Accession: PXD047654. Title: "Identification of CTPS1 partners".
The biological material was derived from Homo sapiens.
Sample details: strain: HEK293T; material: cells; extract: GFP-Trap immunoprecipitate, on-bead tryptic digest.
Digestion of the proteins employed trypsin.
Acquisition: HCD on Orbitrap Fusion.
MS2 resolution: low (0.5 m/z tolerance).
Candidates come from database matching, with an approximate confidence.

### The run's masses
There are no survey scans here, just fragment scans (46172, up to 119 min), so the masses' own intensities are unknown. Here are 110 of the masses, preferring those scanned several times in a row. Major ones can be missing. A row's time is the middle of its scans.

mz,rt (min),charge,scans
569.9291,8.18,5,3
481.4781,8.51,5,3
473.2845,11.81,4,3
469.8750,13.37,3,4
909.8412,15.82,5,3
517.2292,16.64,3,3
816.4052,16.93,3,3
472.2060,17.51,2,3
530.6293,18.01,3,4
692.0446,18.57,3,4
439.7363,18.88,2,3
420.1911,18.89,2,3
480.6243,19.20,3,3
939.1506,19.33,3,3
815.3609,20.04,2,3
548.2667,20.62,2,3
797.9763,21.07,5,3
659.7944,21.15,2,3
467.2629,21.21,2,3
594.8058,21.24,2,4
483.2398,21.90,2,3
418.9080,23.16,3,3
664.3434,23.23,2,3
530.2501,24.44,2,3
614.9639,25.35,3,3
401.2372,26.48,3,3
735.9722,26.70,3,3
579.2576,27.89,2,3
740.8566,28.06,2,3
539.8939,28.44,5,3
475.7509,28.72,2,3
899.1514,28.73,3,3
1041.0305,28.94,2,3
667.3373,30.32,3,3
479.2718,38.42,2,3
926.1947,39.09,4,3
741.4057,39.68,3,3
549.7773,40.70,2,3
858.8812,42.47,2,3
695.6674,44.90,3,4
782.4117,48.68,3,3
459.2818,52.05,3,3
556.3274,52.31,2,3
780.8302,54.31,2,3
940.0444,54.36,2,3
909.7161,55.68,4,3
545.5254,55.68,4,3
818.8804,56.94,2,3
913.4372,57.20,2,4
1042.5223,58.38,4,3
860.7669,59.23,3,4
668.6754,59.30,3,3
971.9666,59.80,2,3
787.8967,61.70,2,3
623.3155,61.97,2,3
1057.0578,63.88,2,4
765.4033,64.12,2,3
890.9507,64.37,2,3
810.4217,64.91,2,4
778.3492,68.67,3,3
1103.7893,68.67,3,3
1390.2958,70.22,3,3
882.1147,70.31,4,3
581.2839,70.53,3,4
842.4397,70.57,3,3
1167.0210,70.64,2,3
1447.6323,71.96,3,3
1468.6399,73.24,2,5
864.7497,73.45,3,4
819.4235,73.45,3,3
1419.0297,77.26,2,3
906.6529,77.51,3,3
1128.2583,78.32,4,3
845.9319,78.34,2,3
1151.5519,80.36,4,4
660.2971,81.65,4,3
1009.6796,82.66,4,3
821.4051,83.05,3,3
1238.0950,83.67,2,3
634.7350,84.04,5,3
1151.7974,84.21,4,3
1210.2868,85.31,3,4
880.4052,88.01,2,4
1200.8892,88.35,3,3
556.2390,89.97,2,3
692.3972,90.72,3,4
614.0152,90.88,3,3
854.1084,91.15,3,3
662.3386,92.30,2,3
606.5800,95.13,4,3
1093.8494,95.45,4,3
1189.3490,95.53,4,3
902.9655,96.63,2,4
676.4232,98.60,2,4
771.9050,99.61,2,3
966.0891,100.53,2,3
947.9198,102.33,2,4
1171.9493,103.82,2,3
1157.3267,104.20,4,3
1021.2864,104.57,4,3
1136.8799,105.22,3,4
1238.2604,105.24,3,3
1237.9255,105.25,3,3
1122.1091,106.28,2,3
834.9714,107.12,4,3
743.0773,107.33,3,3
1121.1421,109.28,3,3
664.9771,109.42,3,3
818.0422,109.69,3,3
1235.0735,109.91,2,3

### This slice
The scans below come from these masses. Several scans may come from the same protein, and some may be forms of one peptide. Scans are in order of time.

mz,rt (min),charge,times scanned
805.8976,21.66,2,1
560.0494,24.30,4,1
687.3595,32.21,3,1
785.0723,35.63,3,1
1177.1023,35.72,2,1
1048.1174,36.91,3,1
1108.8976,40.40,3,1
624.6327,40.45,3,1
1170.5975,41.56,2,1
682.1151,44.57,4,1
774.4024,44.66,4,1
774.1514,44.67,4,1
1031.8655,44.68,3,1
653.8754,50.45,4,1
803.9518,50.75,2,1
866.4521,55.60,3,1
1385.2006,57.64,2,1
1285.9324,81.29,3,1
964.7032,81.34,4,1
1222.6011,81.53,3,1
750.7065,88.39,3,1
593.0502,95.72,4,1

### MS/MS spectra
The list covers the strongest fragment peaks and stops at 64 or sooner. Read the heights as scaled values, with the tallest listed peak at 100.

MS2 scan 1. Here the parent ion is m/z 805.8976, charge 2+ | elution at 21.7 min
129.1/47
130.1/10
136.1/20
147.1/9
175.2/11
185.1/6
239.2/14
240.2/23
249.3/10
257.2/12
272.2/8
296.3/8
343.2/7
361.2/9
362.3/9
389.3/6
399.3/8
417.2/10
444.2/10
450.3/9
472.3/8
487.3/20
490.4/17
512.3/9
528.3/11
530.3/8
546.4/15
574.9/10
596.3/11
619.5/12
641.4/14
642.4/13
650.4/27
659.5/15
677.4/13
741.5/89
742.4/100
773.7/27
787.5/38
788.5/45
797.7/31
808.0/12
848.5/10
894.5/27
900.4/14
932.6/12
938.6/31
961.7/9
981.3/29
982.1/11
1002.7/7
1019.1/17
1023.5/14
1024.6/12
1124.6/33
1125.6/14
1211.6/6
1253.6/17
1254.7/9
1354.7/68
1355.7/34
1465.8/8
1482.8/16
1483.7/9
Call: KQTETEMLYGSAPR (very strong, 99%)
From: Protein regulator of cytokinesis 1 (PRC1, O43663)
Identified fragments: 136.1: imm(Y), 175.2: y1, 239.2: b2-18, 240.2: b2-17, 257.2: b2, 272.2: y2, 343.2: y3, 487.3: b4 or y5, 512.3: y9^2, 650.4: y6, 848.5: b7, 894.5: y8, 961.7: b8, 1023.5: y9, 1124.6: y10, 1125.6: y10 isotope, 1253.6: y11, 1254.7: y11 isotope, 1354.7: y12, 1355.7: y12 isotope, 1465.8: y13-17, 1482.8: y13, 1483.7: y13 isotope

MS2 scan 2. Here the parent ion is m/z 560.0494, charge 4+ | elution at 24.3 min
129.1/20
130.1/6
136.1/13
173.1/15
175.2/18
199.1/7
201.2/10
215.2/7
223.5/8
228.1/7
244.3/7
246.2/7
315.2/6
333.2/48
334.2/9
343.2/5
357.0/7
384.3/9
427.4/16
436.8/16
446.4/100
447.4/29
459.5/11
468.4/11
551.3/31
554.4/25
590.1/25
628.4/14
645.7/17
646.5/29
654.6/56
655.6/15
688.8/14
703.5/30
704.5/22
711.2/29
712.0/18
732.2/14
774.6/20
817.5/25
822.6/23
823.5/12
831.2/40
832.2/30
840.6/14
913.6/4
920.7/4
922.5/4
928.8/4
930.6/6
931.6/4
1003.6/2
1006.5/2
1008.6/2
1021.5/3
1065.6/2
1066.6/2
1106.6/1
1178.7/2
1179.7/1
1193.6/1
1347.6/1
Call: TGRHGANKENLELNGSILSAR (very strong, 99%)
From: a variant or close relative of Protein regulator of cytokinesis 1 (PRC1, O43663)
Identified fragments: 175.2: y1, 228.1: y2-18, 246.2: y2, 333.2: y3, 436.8: b12^3, 446.4: y4, 447.4: y4 isotope, 590.1: b11^2, 628.4: y6-18, 645.7: b12-18^2, 646.5: y6, 654.6: b12^2, 688.8: b20^3, 703.5: y7, 711.2: b13^2, 817.5: y8, 822.6: b8, 823.5: b8 isotope, 831.2: b16-18^2, 913.6: y9-17, 930.6: y9, 931.6: y9 isotope, 1065.6: b10, 1178.7: b11, 1179.7: b11 isotope

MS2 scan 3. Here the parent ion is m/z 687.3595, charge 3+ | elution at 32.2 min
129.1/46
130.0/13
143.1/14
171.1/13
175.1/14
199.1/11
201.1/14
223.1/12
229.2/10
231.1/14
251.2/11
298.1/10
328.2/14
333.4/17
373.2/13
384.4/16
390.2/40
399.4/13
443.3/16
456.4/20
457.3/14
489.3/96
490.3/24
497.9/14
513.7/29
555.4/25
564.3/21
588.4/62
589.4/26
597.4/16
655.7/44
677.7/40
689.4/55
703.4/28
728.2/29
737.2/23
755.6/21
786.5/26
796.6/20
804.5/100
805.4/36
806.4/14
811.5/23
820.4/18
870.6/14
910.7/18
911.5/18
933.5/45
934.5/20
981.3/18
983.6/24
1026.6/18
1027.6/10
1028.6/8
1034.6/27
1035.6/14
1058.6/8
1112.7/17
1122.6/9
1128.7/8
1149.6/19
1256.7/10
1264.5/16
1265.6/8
Call: VADRKILDDTEDTVVSQR (very strong, 99%)
From: RNA-binding protein 34 (RBM34, P42696)
Identified fragments: 143.1: a2, 171.1: b2, 175.1: y1, 373.2: y3-17, 390.2: y3, 456.4: b8^2, 489.3: y4, 490.3: y4 isotope, 513.7: b9^2, 555.4: b10-18^2, 564.3: b10^2, 588.4: y5, 589.4: y5 isotope, 689.4: y6, 786.5: b14^2 or y7-18, 796.6: b7, 804.5: y7, 805.4: y7 isotope, 870.6: b16-18^2, 911.5: b8, 933.5: y8, 934.5: y8 isotope, 981.3: y17^2, 1026.6: b9, 1027.6: b9 isotope, 1034.6: y9, 1035.6: y9 isotope, 1149.6: y10, 1256.7: b11, 1264.5: y11, 1265.6: y11 isotope

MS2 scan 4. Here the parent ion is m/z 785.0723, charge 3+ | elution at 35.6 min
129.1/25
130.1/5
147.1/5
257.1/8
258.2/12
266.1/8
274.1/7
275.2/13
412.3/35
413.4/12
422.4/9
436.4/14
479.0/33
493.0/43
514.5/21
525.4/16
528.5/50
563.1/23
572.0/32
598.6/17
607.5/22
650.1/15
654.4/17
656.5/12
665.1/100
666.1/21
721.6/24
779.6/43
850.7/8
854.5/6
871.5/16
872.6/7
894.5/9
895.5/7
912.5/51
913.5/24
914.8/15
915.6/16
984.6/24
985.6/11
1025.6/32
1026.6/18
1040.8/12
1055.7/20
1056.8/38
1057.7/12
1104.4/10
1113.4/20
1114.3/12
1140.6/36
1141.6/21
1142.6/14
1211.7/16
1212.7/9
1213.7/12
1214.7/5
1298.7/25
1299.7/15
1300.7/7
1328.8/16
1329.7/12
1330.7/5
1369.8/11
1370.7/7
Call: KLADRESALASADLEEEIHQK (very strong, 99%)
From: RNA-binding protein 34 (RBM34, P42696)
Identified fragments: 129.1: y1-18 or y2-18^2, 147.1: y1, 257.1: y2-18, 258.2: y2-17, 275.2: y2, 412.3: y3, 413.4: y3 isotope, 436.4: b8^2, 493.0: b9^2, 525.4: y4, 528.5: b10^2, 563.1: b11-18^2, 572.0: b11^2, 598.6: b12-18^2, 607.5: b12^2, 650.1: y11^2, 654.4: y5, 665.1: b13^2, 721.6: b14^2, 850.7: b16^2, 854.5: b8-17, 871.5: b8, 872.6: b8 isotope, 894.5: y7-18, 912.5: y7, 913.5: y7 isotope, 984.6: b9, 985.6: b9 isotope, 1025.6: y8, 1026.6: y8 isotope, 1055.7: b10, 1056.8: y19^2, 1104.4: b20^2 or y20-18^2, 1113.4: y20^2, 1140.6: y9, 1141.6: y9 isotope, 1211.7: y10, 1212.7: y10 isotope, 1213.7: b12, 1214.7: b12 isotope, 1298.7: y11, 1299.7: y11 isotope, 1328.8: b13, 1329.7: b13 isotope, 1369.8: y12, 1370.7: y12 isotope

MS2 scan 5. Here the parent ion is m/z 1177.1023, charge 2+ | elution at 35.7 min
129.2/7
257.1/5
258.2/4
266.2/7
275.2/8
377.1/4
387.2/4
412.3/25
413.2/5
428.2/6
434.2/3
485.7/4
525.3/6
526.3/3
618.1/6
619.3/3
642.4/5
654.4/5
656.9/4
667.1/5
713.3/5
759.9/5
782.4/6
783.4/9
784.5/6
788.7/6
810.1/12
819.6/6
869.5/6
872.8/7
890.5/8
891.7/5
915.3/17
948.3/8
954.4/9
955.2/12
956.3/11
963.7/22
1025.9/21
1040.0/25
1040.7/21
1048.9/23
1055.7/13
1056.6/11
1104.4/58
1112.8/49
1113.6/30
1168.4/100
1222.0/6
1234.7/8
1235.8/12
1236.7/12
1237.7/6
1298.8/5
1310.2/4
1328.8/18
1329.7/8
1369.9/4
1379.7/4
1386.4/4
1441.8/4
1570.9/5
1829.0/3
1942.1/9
The same neutral mass as scan 4, at another charge and at about the same time. The peaks in common include that scan's b10, b13, y2, y3, y4, y5 and y11.
Call: KLADRESALASADLEEEIHQK (very strong, 99%)
From: RNA-binding protein 34 (RBM34, P42696)
Identified fragments: 129.2: y1-18, 275.2: y2, 412.3: y3, 413.2: y3 isotope, 428.2: b4, 525.3: y4, 654.4: y5, 782.4: b7-18, 783.4: y6 or b7-17, 915.3: b17^2, 963.7: y17^2, 1040.0: b19^2, 1055.7: b10, 1104.4: b20^2 or y20-18^2, 1112.8: y20^2, 1168.4: precursor-18^2, 1298.8: y11, 1328.8: b13, 1329.7: b13 isotope, 1441.8: b14, 1570.9: b15, 1829.0: b17, 1942.1: b18

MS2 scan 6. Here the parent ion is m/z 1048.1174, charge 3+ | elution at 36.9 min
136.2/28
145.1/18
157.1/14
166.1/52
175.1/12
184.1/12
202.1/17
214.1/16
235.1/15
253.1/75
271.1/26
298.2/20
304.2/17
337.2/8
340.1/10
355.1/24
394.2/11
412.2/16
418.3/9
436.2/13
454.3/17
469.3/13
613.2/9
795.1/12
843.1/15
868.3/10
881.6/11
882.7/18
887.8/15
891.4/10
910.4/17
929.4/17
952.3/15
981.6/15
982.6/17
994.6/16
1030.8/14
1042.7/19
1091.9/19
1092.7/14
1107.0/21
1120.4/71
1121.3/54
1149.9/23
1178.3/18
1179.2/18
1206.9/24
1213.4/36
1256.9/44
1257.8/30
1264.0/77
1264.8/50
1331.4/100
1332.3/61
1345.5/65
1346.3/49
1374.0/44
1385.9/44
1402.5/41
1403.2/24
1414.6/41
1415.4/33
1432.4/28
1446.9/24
Call: SGGGGGGGGSSWGGR[Dimethyl]SNSGPYRGGYGGGGGYGGSSF (weak, 40%); alternatively SGGGGGGGGSSWGGRSNSGPYR[Dimethyl]GGYGGGGGYGGSSF (very weak, 35%)
Too few site-determining ions to place the modification firmly.
From: Heterogeneous nuclear ribonucleoprotein A0 (HNRNPA0, Q13151), if the peptide is right
Identified fragments under the best match: 136.2: imm(Y), 145.1: b2, 166.1: y1, 184.1: b3-18, 202.1: b3, 253.1: y2, 298.2: b5-18, 340.1: y3, 355.1: b6-18, 412.2: b7-18, 436.2: y5-18, 454.3: y5, 469.3: b8-18, 613.2: b10-18, 982.6: b22^2, 1091.9: y23^2, 1120.4: y24^2, 1149.9: b26^2, 1178.3: b27^2, 1179.2: y14, 1206.9: b28^2, 1213.4: y25^2, 1256.9: y26^2, 1264.0: b30^2, 1345.5: b31^2, 1374.0: b32^2, 1385.9: y30^2, 1402.5: b33^2, 1414.6: y31^2

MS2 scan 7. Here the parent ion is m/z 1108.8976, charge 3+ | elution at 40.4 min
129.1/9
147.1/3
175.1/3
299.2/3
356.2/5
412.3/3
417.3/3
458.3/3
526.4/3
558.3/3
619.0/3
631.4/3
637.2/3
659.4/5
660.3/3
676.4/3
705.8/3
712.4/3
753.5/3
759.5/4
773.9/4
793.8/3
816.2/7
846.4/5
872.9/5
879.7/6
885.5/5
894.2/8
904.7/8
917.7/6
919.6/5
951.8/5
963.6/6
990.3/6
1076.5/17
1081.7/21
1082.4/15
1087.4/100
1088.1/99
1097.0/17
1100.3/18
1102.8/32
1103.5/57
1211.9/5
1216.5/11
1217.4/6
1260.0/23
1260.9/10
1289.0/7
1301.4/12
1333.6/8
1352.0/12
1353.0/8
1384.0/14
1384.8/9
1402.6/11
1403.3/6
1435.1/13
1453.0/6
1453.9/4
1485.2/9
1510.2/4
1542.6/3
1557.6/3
Call: unknown

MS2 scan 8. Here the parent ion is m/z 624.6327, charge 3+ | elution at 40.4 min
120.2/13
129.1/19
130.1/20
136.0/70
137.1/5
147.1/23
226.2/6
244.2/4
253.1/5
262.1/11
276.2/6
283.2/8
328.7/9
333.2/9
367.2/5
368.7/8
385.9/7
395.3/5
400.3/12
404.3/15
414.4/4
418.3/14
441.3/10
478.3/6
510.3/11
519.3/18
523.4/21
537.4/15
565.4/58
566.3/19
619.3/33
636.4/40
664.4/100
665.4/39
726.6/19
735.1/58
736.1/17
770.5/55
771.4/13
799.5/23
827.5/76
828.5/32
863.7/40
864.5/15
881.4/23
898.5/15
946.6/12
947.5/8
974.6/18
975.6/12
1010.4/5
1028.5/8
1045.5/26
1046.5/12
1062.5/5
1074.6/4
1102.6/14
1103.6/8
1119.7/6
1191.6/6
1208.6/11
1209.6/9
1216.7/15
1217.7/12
Call: RGFGFVYFQNHDAADK (very strong, 99%)
From: Heterogeneous nuclear ribonucleoprotein A0 (HNRNPA0, Q13151)
Identified fragments: 120.2: imm(F), 129.1: a1 or y1-18, 130.1: y1-17, 136.0: imm(Y), 147.1: y1, 244.2: y2-18, 262.1: y2, 283.2: b5^2, 328.7: y6^2, 333.2: y3, 385.9: y7^2, 400.3: b4-18, 404.3: y4, 414.4: b7^2, 418.3: b4, 519.3: y5, 523.4: y9^2, 537.4: a5, 565.4: b5, 566.3: b5 isotope, 636.4: a6, 664.4: b6, 665.4: b6 isotope, 735.1: b12^2, 770.5: b13^2 or y7, 799.5: a7, 827.5: b7, 828.5: b7 isotope, 863.7: b15^2, 881.4: y8-17, 898.5: y8, 974.6: b8, 975.6: b8 isotope, 1028.5: y9-17, 1045.5: y9, 1046.5: y9 isotope, 1074.6: a9, 1102.6: b9, 1103.6: b9 isotope, 1191.6: y10-17, 1208.6: y10, 1209.6: y10 isotope, 1216.7: b10, 1217.7: b10 isotope

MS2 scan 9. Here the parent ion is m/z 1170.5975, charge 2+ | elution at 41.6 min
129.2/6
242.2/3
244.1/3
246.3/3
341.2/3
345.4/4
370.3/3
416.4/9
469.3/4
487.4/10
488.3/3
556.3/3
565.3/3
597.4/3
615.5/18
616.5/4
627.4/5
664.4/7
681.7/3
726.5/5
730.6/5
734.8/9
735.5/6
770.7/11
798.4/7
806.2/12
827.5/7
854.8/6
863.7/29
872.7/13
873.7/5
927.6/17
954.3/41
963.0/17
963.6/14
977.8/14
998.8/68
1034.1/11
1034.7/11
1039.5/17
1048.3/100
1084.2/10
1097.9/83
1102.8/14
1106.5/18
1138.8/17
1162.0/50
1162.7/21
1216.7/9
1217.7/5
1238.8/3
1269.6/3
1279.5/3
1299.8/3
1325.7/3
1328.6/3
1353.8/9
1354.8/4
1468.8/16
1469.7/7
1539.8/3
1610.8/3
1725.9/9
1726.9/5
Compared with scan 8, the neutral mass is about 468.30 Da heavier. The peaks in common include that scan's b5, b6, b7, b9, b10, b12^2 and b15^2. Shifted by that mass: scan 8's y1 to 615.5 (y6 here), y2 to 730.6 (y7 here), y4 to 872.7 (y9 here).
Call: RGFGFVYFQNHDAADKAAVVK (very strong, 99%)
From: Heterogeneous nuclear ribonucleoprotein A0 (HNRNPA0, Q13151)
Identified fragments: 246.3: y2, 345.4: y3, 416.4: y4, 487.4: y5, 488.3: y5 isotope, 565.3: b5, 615.5: y6, 616.5: y6 isotope, 664.4: b6, 730.6: y7, 734.8: b12^2, 770.7: b13^2, 806.2: b14^2, 827.5: b7, 863.7: b15^2, 872.7: y9, 873.7: y9 isotope, 927.6: b16^2, 954.3: b17-18^2, 963.0: b17^2, 998.8: b18^2, 1048.3: b19^2, 1097.9: b20^2, 1102.8: b9, 1162.0: precursor-18^2, 1216.7: b10, 1217.7: b10 isotope, 1238.8: y12, 1325.7: a11, 1353.8: b11, 1354.8: b11 isotope, 1468.8: b12, 1469.7: b12 isotope, 1539.8: b13, 1610.8: b14, 1725.9: b15, 1726.9: b15 isotope

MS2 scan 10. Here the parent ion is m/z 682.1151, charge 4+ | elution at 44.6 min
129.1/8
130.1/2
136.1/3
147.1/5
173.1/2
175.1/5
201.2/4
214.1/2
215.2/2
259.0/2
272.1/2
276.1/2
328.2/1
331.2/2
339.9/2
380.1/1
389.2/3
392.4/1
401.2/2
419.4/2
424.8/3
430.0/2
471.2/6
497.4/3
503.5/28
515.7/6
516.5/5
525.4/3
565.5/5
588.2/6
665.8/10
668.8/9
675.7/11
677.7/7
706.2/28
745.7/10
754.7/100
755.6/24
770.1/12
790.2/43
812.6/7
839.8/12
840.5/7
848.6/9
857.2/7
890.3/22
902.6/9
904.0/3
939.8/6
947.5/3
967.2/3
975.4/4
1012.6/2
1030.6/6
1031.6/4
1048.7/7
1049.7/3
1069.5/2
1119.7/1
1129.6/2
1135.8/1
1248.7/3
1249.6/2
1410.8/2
Call: SSGPTSLFAVTVAPPGARQGQQQAGGKK (very strong, 99%)
From: Heterogeneous nuclear ribonucleoprotein U (HNRNPU, Q00839)
Identified fragments: 129.1: y1-18, 175.1: b2, 471.2: y14^3, 503.5: y15^3, 515.7: y10^2, 706.2: y14^2, 745.7: y15-18^2, 754.7: y15^2, 790.2: y16^2, 839.8: y17^2, 848.6: b9, 890.3: y18^2, 939.8: y19^2, 947.5: b10, 975.4: y20^2, 1012.6: y10-17, 1030.6: b11-18, 1031.6: b11-18 isotope, 1410.8: y14

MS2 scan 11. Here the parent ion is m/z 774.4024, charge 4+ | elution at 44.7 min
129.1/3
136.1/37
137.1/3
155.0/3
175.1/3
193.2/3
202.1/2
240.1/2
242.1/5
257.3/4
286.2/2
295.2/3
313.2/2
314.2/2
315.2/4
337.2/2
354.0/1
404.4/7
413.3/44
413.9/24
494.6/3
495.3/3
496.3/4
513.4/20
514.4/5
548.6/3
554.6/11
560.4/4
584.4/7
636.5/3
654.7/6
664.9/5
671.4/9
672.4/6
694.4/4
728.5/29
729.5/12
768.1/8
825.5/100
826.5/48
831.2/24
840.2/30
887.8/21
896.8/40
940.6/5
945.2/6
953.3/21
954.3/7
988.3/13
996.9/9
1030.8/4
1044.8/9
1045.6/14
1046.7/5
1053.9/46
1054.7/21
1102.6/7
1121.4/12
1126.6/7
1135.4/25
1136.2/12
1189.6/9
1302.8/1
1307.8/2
Call: TGRHGANKENLELNGSILSGGYPGSAPLQR at M+1 (strong, 90%); alternatively TGRHGANKENLELN[Deamidated]GSILSGGYPGSAPLQR (very weak, 5%)
The extra dalton could be deamidation or an isotope peak.
From: Protein regulator of cytokinesis 1 (PRC1, O43663)
Identified fragments under the best match: 136.1: imm(Y), 175.1: y1, 257.3: y4^2, 286.2: y2-17, 315.2: b3, 413.3: y8^2, 496.3: y4-17, 513.4: y4, 514.4: y4 isotope, 584.4: y5, 671.4: y6, 694.4: b7, 728.5: y7, 729.5: y7 isotope, 768.1: b14^2, 825.5: y8, 826.5: y8 isotope, 831.2: b16-18^2, 840.2: b16^2, 896.8: b17^2, 953.3: b18^2, 996.9: b19^2, 1044.8: b21-18^2, 1045.6: y10, 1046.7: y10 isotope, 1053.9: b21^2, 1102.6: y11, 1135.4: b22^2, 1189.6: y12, 1302.8: y13, 1307.8: b12

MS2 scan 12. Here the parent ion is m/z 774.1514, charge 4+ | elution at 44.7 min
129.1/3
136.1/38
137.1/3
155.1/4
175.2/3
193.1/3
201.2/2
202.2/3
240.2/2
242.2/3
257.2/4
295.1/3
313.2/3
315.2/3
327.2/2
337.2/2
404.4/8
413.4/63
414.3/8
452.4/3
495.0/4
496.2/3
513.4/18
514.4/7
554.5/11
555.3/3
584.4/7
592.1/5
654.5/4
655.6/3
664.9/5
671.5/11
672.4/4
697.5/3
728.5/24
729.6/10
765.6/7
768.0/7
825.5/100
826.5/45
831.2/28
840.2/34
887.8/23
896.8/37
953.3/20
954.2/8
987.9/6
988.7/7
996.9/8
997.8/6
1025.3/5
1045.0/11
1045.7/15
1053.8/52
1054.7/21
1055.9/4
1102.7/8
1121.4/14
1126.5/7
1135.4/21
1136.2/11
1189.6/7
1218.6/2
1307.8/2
Call: TGRHGANKENLELNGSILSGGYPGSAPLQR (very strong, 99%)
From: Protein regulator of cytokinesis 1 (PRC1, O43663)
Identified fragments: 136.1: imm(Y), 175.2: y1, 257.2: y4^2, 315.2: b3, 413.4: y8^2, 452.4: b4, 495.0: y9^2, 513.4: y4, 514.4: y4 isotope, 584.4: y5, 671.5: y6, 672.4: y6 isotope, 728.5: y7, 729.6: y7 isotope, 768.0: b14^2, 825.5: y8, 826.5: y8 isotope, 831.2: b16-18^2, 840.2: b16^2, 887.8: b17-18^2 or b27-18^3, 896.8: b17^2, 953.3: b18^2, 988.7: y9, 996.9: b19^2, 1025.3: b20^2, 1045.0: b21-18^2 or b21-17^2, 1045.7: y10, 1053.8: b21^2, 1102.7: y11, 1135.4: b22^2, 1189.6: y12, 1307.8: b12

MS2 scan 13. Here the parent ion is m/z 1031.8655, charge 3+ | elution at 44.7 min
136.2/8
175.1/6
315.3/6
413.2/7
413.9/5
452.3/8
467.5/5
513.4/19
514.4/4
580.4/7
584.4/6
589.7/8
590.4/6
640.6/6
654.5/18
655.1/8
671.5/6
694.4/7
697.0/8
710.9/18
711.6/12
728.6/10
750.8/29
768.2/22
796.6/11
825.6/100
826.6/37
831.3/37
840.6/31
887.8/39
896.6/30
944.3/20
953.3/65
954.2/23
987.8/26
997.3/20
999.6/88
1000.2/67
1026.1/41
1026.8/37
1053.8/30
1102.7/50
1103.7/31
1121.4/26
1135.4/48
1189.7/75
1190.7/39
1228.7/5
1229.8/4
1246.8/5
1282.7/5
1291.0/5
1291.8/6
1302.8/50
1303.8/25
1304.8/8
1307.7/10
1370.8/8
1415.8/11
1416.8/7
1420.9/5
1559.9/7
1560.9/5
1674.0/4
The same neutral mass as scan 12, in a different charge state and at about the same time. Shared peaks include that scan's y4, y5, y6, y7, y8, y8^2, y11 and y12.
Call: TGRHGANKENLELNGSILSGGYPGSAPLQR (very strong, 99%)
From: Protein regulator of cytokinesis 1 (PRC1, O43663)
Identified fragments: 136.2: imm(Y), 175.1: y1, 315.3: b3, 413.2: y8^2, 452.3: b4, 513.4: y4, 514.4: y4 isotope, 580.4: b6, 584.4: y5, 589.7: b11^2, 654.5: b12^2 or y6-17, 671.5: y6, 694.4: b7, 697.0: b21-18^3, 710.9: b13^2, 728.6: y7, 768.2: b14^2, 796.6: b15^2, 825.6: y8, 826.6: y8 isotope, 831.3: b16-18^2, 887.8: b17-18^2 or b27-18^3, 896.6: b17^2, 944.3: b18-18^2, 953.3: b18^2, 987.8: b19-18^2, 1026.1: precursor-18^3, 1053.8: b21^2, 1102.7: y11, 1103.7: y11 isotope, 1135.4: b22^2, 1189.7: y12, 1190.7: y12 isotope, 1246.8: b25-18^2, 1302.8: y13, 1303.8: y13 isotope, 1307.7: b12, 1415.8: y14, 1416.8: y14 isotope, 1420.9: b13, 1559.9: y16, 1560.9: y16 isotope, 1674.0: y17

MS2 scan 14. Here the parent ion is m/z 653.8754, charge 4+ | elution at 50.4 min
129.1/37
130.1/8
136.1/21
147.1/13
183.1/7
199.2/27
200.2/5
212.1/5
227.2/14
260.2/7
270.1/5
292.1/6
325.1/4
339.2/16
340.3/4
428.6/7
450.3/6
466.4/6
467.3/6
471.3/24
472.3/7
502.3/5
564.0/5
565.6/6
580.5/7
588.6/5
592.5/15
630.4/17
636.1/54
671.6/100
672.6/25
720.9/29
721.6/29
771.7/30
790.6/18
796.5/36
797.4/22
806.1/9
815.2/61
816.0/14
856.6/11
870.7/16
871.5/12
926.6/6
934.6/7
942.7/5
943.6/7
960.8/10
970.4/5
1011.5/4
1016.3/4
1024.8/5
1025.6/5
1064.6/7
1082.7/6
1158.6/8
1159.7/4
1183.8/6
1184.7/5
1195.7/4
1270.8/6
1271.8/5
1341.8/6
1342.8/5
Call: IIKPLQYQSTVASGTVARVEPNIK (very strong, 99%)
From: Nucleolar GTP-binding protein 2 (GNL2, Q13823)
Identified fragments: 129.1: y1-18, 136.1: imm(Y), 147.1: y1, 199.2: a2, 227.2: b2, 260.2: y2, 471.3: y4, 472.3: y4 isotope, 564.0: y10^2, 565.6: b5, 592.5: y11^2, 636.1: y12^2, 671.6: y13^2, 720.9: y14^2, 771.7: y15^2, 796.5: y22^3, 806.1: y16-18^2, 815.2: y16^2, 856.6: b7, 870.7: b17-18^2 or y17-17^2, 926.6: y8, 960.8: y18^2, 1024.8: y19^2, 1183.8: y11, 1184.7: y11 isotope, 1270.8: y12, 1341.8: y13

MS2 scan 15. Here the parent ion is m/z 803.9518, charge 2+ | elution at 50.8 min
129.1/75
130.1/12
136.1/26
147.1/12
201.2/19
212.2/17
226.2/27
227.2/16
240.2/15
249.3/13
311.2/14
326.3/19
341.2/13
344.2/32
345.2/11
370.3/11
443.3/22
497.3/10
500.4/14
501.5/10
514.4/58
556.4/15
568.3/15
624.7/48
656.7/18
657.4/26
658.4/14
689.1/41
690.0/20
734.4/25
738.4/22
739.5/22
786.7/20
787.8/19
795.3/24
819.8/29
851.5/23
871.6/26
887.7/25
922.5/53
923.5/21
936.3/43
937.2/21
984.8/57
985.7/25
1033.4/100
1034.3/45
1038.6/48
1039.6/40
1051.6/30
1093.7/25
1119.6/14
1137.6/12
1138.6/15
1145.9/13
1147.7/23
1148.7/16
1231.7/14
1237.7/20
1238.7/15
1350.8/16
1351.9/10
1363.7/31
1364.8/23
Call: KQISVGFIGYPNVGK (very strong, 99%)
From: Nucleolar GTP-binding protein 2 (GNL2, Q13823)
Identified fragments: 129.1: y1-18, 136.1: imm(Y), 147.1: y1, 240.2: b2-17, 370.3: b3, 497.3: y5-17, 514.4: y5, 556.4: b5, 734.4: y7, 795.3: precursor-18^2, 1051.6: y10, 1093.7: b10, 1237.7: y12, 1238.7: y12 isotope, 1350.8: y13, 1351.9: y13 isotope

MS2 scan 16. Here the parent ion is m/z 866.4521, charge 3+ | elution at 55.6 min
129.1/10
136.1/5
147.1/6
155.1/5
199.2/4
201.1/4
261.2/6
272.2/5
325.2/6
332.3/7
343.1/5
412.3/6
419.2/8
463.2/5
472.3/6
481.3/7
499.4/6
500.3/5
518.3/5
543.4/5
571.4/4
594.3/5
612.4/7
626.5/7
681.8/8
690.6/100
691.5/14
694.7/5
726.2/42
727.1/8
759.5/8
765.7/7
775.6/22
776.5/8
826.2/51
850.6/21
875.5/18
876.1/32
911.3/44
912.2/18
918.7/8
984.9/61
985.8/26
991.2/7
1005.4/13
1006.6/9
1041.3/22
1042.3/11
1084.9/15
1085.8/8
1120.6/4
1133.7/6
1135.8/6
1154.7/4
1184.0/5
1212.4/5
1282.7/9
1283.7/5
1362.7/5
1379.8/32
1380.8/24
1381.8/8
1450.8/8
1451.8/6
Against scan 10, the neutral mass is about 128.10 Da lighter. Shifted by that mass, divided by the ion's charge: that scan's y14 to 1282.7 (y13 here), y15^2 to 690.6 (y14^2 here), y16^2 to 726.2 (y15^2 here), y17^2 to 775.6 (y16^2 here), y18^2 to 826.2 (y17^2 here).
Call: SSGPTSLFAVTVAPPGARQGQQQAGGK (very strong, 99%)
From: Heterogeneous nuclear ribonucleoprotein U (HNRNPU, Q00839)
Identified fragments: 129.1: y1-18, 261.2: y3, 332.3: y4, 412.3: b5-18, 499.4: b6-18, 571.4: y6-17, 612.4: b7-18, 690.6: y14^2, 694.7: y21^3, 726.2: y15^2, 759.5: b8-18, 775.6: y16^2, 826.2: y17^2, 875.5: y18^2, 911.3: y19^2, 984.9: y20^2, 1005.4: b21^2, 1041.3: y21^2, 1084.9: y22^2, 1133.7: b23^2, 1184.0: y24^2, 1212.4: y25^2, 1282.7: y13, 1283.7: y13 isotope, 1362.7: y14-17, 1379.8: y14, 1380.8: y14 isotope, 1450.8: y15, 1451.8: y15 isotope

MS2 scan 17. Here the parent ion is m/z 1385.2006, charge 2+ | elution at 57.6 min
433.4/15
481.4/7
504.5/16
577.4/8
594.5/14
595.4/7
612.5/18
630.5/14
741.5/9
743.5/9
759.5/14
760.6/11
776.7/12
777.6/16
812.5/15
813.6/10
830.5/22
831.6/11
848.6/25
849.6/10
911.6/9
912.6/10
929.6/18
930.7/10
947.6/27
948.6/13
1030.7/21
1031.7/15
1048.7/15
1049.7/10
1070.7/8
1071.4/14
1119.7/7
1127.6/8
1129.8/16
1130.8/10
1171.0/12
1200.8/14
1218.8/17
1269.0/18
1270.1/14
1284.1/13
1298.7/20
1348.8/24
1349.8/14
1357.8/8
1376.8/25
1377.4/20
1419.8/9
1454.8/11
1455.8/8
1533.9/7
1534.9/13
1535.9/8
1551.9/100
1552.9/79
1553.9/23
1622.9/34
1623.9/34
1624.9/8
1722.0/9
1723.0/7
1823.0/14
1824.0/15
Call: SSGPTSLFAVTVAPPGARQGQQQAGGDGK (very strong, 99%)
From: a variant or close relative of Heterogeneous nuclear ribonucleoprotein U (HNRNPU, Q00839)
Identified fragments: 433.4: y5, 504.5: y6, 612.5: b7-18, 630.5: b7, 743.5: y8-17, 759.5: b8-18, 760.6: y8, 776.7: y16^2, 777.6: b8, 830.5: b9-18, 831.6: b9-18 isotope, 848.6: b9, 849.6: b9 isotope, 929.6: b10-18, 930.7: b10-18 isotope, 947.6: b10, 948.6: b10 isotope, 1030.7: b11-18, 1031.7: b11-18 isotope, 1048.7: b11, 1049.7: b11 isotope, 1070.7: y22^2, 1119.7: a12, 1129.8: b12-18, 1130.8: b12-18 isotope, 1171.0: y24^2, 1200.8: b13-18, 1218.8: b13, 1357.8: y14, 1454.8: y15, 1455.8: y15 isotope, 1533.9: y16-18, 1534.9: y16-17, 1535.9: y16-17 isotope, 1551.9: y16, 1552.9: y16 isotope, 1622.9: y17, 1623.9: y17 isotope, 1722.0: y18, 1723.0: y18 isotope, 1823.0: y19, 1824.0: y19 isotope

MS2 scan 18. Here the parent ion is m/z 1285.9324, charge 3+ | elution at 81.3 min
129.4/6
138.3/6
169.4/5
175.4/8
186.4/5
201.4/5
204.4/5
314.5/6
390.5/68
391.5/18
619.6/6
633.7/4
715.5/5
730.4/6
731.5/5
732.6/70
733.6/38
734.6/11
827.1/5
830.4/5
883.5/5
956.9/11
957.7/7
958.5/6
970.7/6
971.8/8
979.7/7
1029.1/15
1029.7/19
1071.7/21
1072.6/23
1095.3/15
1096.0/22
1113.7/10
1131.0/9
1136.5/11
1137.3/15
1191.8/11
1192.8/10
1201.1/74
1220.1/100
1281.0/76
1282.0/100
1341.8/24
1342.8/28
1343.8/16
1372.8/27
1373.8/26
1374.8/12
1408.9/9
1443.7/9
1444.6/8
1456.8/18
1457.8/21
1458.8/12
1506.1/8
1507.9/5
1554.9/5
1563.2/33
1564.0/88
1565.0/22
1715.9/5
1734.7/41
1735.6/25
Call: AELMERLQAALDDEEAGGRPAMEPGNGSLDLGGDSAGR (strong, 90%)
From: Heterogeneous nuclear ribonucleoprotein U (HNRNPU, Q00839)
Identified fragments: 175.4: y1, 201.4: b2, 390.5: y4, 391.5: y4 isotope, 619.6: y7, 715.5: y8-17, 730.4: b6, 732.6: y8, 733.6: y8 isotope, 830.4: y9-17, 956.9: y30-18^3 or y30-17^3, 1029.7: y11-18, 1071.7: y23^2, 1095.3: y33^3, 1113.7: b10, 1136.5: y24^2, 1191.8: y25-18^2, 1341.8: b12, 1372.8: y15, 1373.8: y15 isotope, 1456.8: b13, 1554.9: y32-18^2, 1563.2: b30^2, 1564.0: y32^2

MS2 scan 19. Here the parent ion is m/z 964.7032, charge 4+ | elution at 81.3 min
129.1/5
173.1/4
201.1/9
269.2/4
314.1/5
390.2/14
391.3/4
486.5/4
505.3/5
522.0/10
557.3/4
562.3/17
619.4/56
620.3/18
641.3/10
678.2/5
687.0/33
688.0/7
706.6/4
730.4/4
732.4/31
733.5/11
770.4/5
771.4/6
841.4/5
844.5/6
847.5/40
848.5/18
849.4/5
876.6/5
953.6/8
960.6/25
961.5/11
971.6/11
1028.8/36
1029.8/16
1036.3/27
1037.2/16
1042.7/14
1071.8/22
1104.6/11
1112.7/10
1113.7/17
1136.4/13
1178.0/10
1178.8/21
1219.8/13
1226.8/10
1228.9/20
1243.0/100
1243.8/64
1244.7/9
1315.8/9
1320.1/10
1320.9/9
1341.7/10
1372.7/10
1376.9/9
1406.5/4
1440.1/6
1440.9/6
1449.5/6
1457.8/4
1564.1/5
Same neutral mass as scan 18, at another charge and at about the same time. Recurring here: that scan's b12, y4, y7, y8, y15, y23^2, y24^2 and y32^2.
Call: AELMERLQAALDDEEAGGRPAMEPGNGSLDLGGDSAGR (very strong, 99%)
From: Heterogeneous nuclear ribonucleoprotein U (HNRNPU, Q00839)
Identified fragments: 173.1: a2, 201.1: b2, 314.1: b3, 390.2: y4, 391.3: y4 isotope, 486.5: b8^2, 505.3: y5, 522.0: b9^2, 562.3: y6, 619.4: y7, 620.3: y7 isotope, 687.0: y15^2, 730.4: b6, 732.4: y8, 733.5: y8 isotope, 847.5: y9, 848.5: y9 isotope, 953.6: b8-18, 960.6: y10, 961.5: y10 isotope, 971.6: b8, 1028.8: b19^2, 1036.3: y22^2, 1071.8: y23^2, 1104.6: y12, 1112.7: b21^2, 1113.7: b10, 1136.4: y24^2, 1178.0: b22^2, 1226.8: b11, 1243.0: b23^2, 1315.8: y27^2, 1320.1: b25^2, 1341.7: b12, 1372.7: y15, 1376.9: b26^2, 1564.1: y32^2

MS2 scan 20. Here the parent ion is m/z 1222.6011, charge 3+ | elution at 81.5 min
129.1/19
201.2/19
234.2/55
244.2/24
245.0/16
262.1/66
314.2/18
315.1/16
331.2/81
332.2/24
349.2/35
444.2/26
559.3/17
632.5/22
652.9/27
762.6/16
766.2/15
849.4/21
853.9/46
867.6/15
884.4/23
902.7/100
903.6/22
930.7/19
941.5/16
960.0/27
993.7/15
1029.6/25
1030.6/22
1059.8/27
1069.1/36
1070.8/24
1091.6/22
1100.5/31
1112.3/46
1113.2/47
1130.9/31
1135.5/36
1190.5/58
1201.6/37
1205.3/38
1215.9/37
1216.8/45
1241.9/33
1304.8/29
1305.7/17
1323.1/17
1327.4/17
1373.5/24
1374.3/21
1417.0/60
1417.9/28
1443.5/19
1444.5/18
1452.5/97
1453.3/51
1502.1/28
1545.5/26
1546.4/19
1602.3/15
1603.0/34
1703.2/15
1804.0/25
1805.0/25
Call: unknown

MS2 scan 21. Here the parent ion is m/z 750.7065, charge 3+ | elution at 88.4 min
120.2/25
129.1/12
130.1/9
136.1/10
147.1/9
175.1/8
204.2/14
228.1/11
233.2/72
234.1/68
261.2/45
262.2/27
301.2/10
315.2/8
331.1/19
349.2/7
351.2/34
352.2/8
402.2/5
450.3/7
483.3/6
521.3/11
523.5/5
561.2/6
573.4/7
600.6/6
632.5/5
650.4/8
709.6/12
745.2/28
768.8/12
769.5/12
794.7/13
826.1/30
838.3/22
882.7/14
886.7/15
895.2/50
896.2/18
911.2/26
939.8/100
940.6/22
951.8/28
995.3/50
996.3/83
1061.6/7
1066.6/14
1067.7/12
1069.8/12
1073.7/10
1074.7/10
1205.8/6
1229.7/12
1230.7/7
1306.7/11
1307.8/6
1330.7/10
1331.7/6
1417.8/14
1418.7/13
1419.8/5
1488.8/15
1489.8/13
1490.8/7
Call: NFSINSVASTYSEFARELSK (very strong, 99%)
From: a variant or close relative of Protein regulator of cytokinesis 1 (PRC1, O43663)
Identified fragments: 120.2: imm(F), 129.1: y1-18, 136.1: imm(Y), 147.1: y1, 175.1: b3^2, 331.1: b3-18, 349.2: b3, 632.5: y5, 709.6: y12^2, 794.7: y14^2, 838.3: y15^2, 895.2: y16^2, 951.8: y17^2, 995.3: y18^2, 1066.6: y9, 1067.7: y9 isotope, 1229.7: y10, 1230.7: y10 isotope, 1330.7: y11, 1331.7: y11 isotope, 1417.8: y12, 1418.7: y12 isotope, 1488.8: y13, 1489.8: y13 isotope

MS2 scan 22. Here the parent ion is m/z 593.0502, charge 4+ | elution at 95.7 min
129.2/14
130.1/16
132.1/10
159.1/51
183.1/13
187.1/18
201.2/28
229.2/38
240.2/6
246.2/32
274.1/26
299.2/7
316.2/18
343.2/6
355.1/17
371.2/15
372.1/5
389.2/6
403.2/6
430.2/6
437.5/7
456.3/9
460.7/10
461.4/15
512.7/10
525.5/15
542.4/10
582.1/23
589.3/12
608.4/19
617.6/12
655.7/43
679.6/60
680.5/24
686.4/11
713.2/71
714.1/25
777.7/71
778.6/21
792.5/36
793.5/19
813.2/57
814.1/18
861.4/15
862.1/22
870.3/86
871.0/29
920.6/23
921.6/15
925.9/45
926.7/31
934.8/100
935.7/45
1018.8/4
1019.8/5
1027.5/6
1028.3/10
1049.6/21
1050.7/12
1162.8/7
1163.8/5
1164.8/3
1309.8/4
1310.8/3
Call: IDSWENAEDFLEKLAFRTGK (very strong, 99%)
From: Nucleolar GTP-binding protein 2 (GNL2, Q13823)
Identified fragments: 129.2: y1-18, 130.1: y1-17, 159.1: imm(W), 187.1: y2-17, 201.2: a2, 229.2: b2, 299.2: b3-17, 316.2: b3, 437.5: y11^3, 461.4: y4, 525.5: y9^2, 542.4: y14^3, 582.1: y10^2, 608.4: y5, 655.7: y11^2, 713.2: y12^2, 777.7: y13^2, 792.5: y7, 793.5: y7 isotope, 813.2: y14^2, 870.3: y15^2, 920.6: y8, 921.6: y8 isotope, 934.8: y16^2, 1027.5: y17^2, 1049.6: y9, 1050.7: y9 isotope, 1162.8: y10, 1163.8: y10 isotope, 1309.8: y11, 1310.8: y11 isotope

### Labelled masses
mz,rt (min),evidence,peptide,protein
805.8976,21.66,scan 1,KQTETEMLYGSAPR,PRC1
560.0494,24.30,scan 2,TGRHGANKENLELNGSILSAR,a variant or close relative of PRC1
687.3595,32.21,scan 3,VADRKILDDTEDTVVSQR,RBM34
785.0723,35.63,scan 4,KLADRESALASADLEEEIHQK,RBM34
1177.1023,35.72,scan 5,KLADRESALASADLEEEIHQK,RBM34
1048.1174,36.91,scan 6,SGGGGGGGGSSWGGR[Dimethyl]SNSGPYRGGYGGGGGYGGSSF (only a guess),"HNRNPA0, if the peptide is right"
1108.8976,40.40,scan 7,unknown,-
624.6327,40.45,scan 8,RGFGFVYFQNHDAADK,HNRNPA0
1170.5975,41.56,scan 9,RGFGFVYFQNHDAADKAAVVK,HNRNPA0
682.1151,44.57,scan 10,SSGPTSLFAVTVAPPGARQGQQQAGGKK,HNRNPU
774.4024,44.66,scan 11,TGRHGANKENLELNGSILSGGYPGSAPLQR at M+1,PRC1
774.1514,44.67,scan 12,TGRHGANKENLELNGSILSGGYPGSAPLQR,PRC1
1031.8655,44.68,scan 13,TGRHGANKENLELNGSILSGGYPGSAPLQR,PRC1
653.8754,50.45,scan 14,IIKPLQYQSTVASGTVARVEPNIK,GNL2
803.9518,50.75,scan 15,KQISVGFIGYPNVGK,GNL2
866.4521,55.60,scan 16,SSGPTSLFAVTVAPPGARQGQQQAGGK,HNRNPU
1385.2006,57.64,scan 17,SSGPTSLFAVTVAPPGARQGQQQAGGDGK,a variant or close relative of HNRNPU
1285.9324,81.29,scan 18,AELMERLQAALDDEEAGGRPAMEPGNGSLDLGGDSAGR,HNRNPU
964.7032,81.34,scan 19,AELMERLQAALDDEEAGGRPAMEPGNGSLDLGGDSAGR,HNRNPU
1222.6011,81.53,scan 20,unknown,-
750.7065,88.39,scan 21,NFSINSVASTYSEFARELSK,a variant or close relative of PRC1
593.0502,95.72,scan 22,IDSWENAEDFLEKLAFRTGK,GNL2

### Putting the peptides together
- Scans 1, 2, 11, 12, 13 and 21: 4 peptides of Protein regulator of cytokinesis 1 (PRC1, O43663) or of its close relatives.
- Scans 3, 4 and 5: 2 peptides of RNA-binding protein 34 (RBM34, P42696). These scans cover residues 118-138 and 152-169 of its 430 residues.
- Scans 8 and 9: 2 peptides of Heterogeneous nuclear ribonucleoprotein A0 (HNRNPA0, Q13151). These scans cover residues 139-159 of its 305 residues. Scan 6 may belong here too.
- Scans 10, 16, 17, 18 and 19: 4 peptides of Heterogeneous nuclear ribonucleoprotein U (HNRNPU, Q00839) or of its close relatives.
- Scans 14, 15 and 22: 3 peptides of Nucleolar GTP-binding protein 2 (GNL2, Q13823). These scans cover residues 56-79, 309-323 and 412-431 of its 731 residues.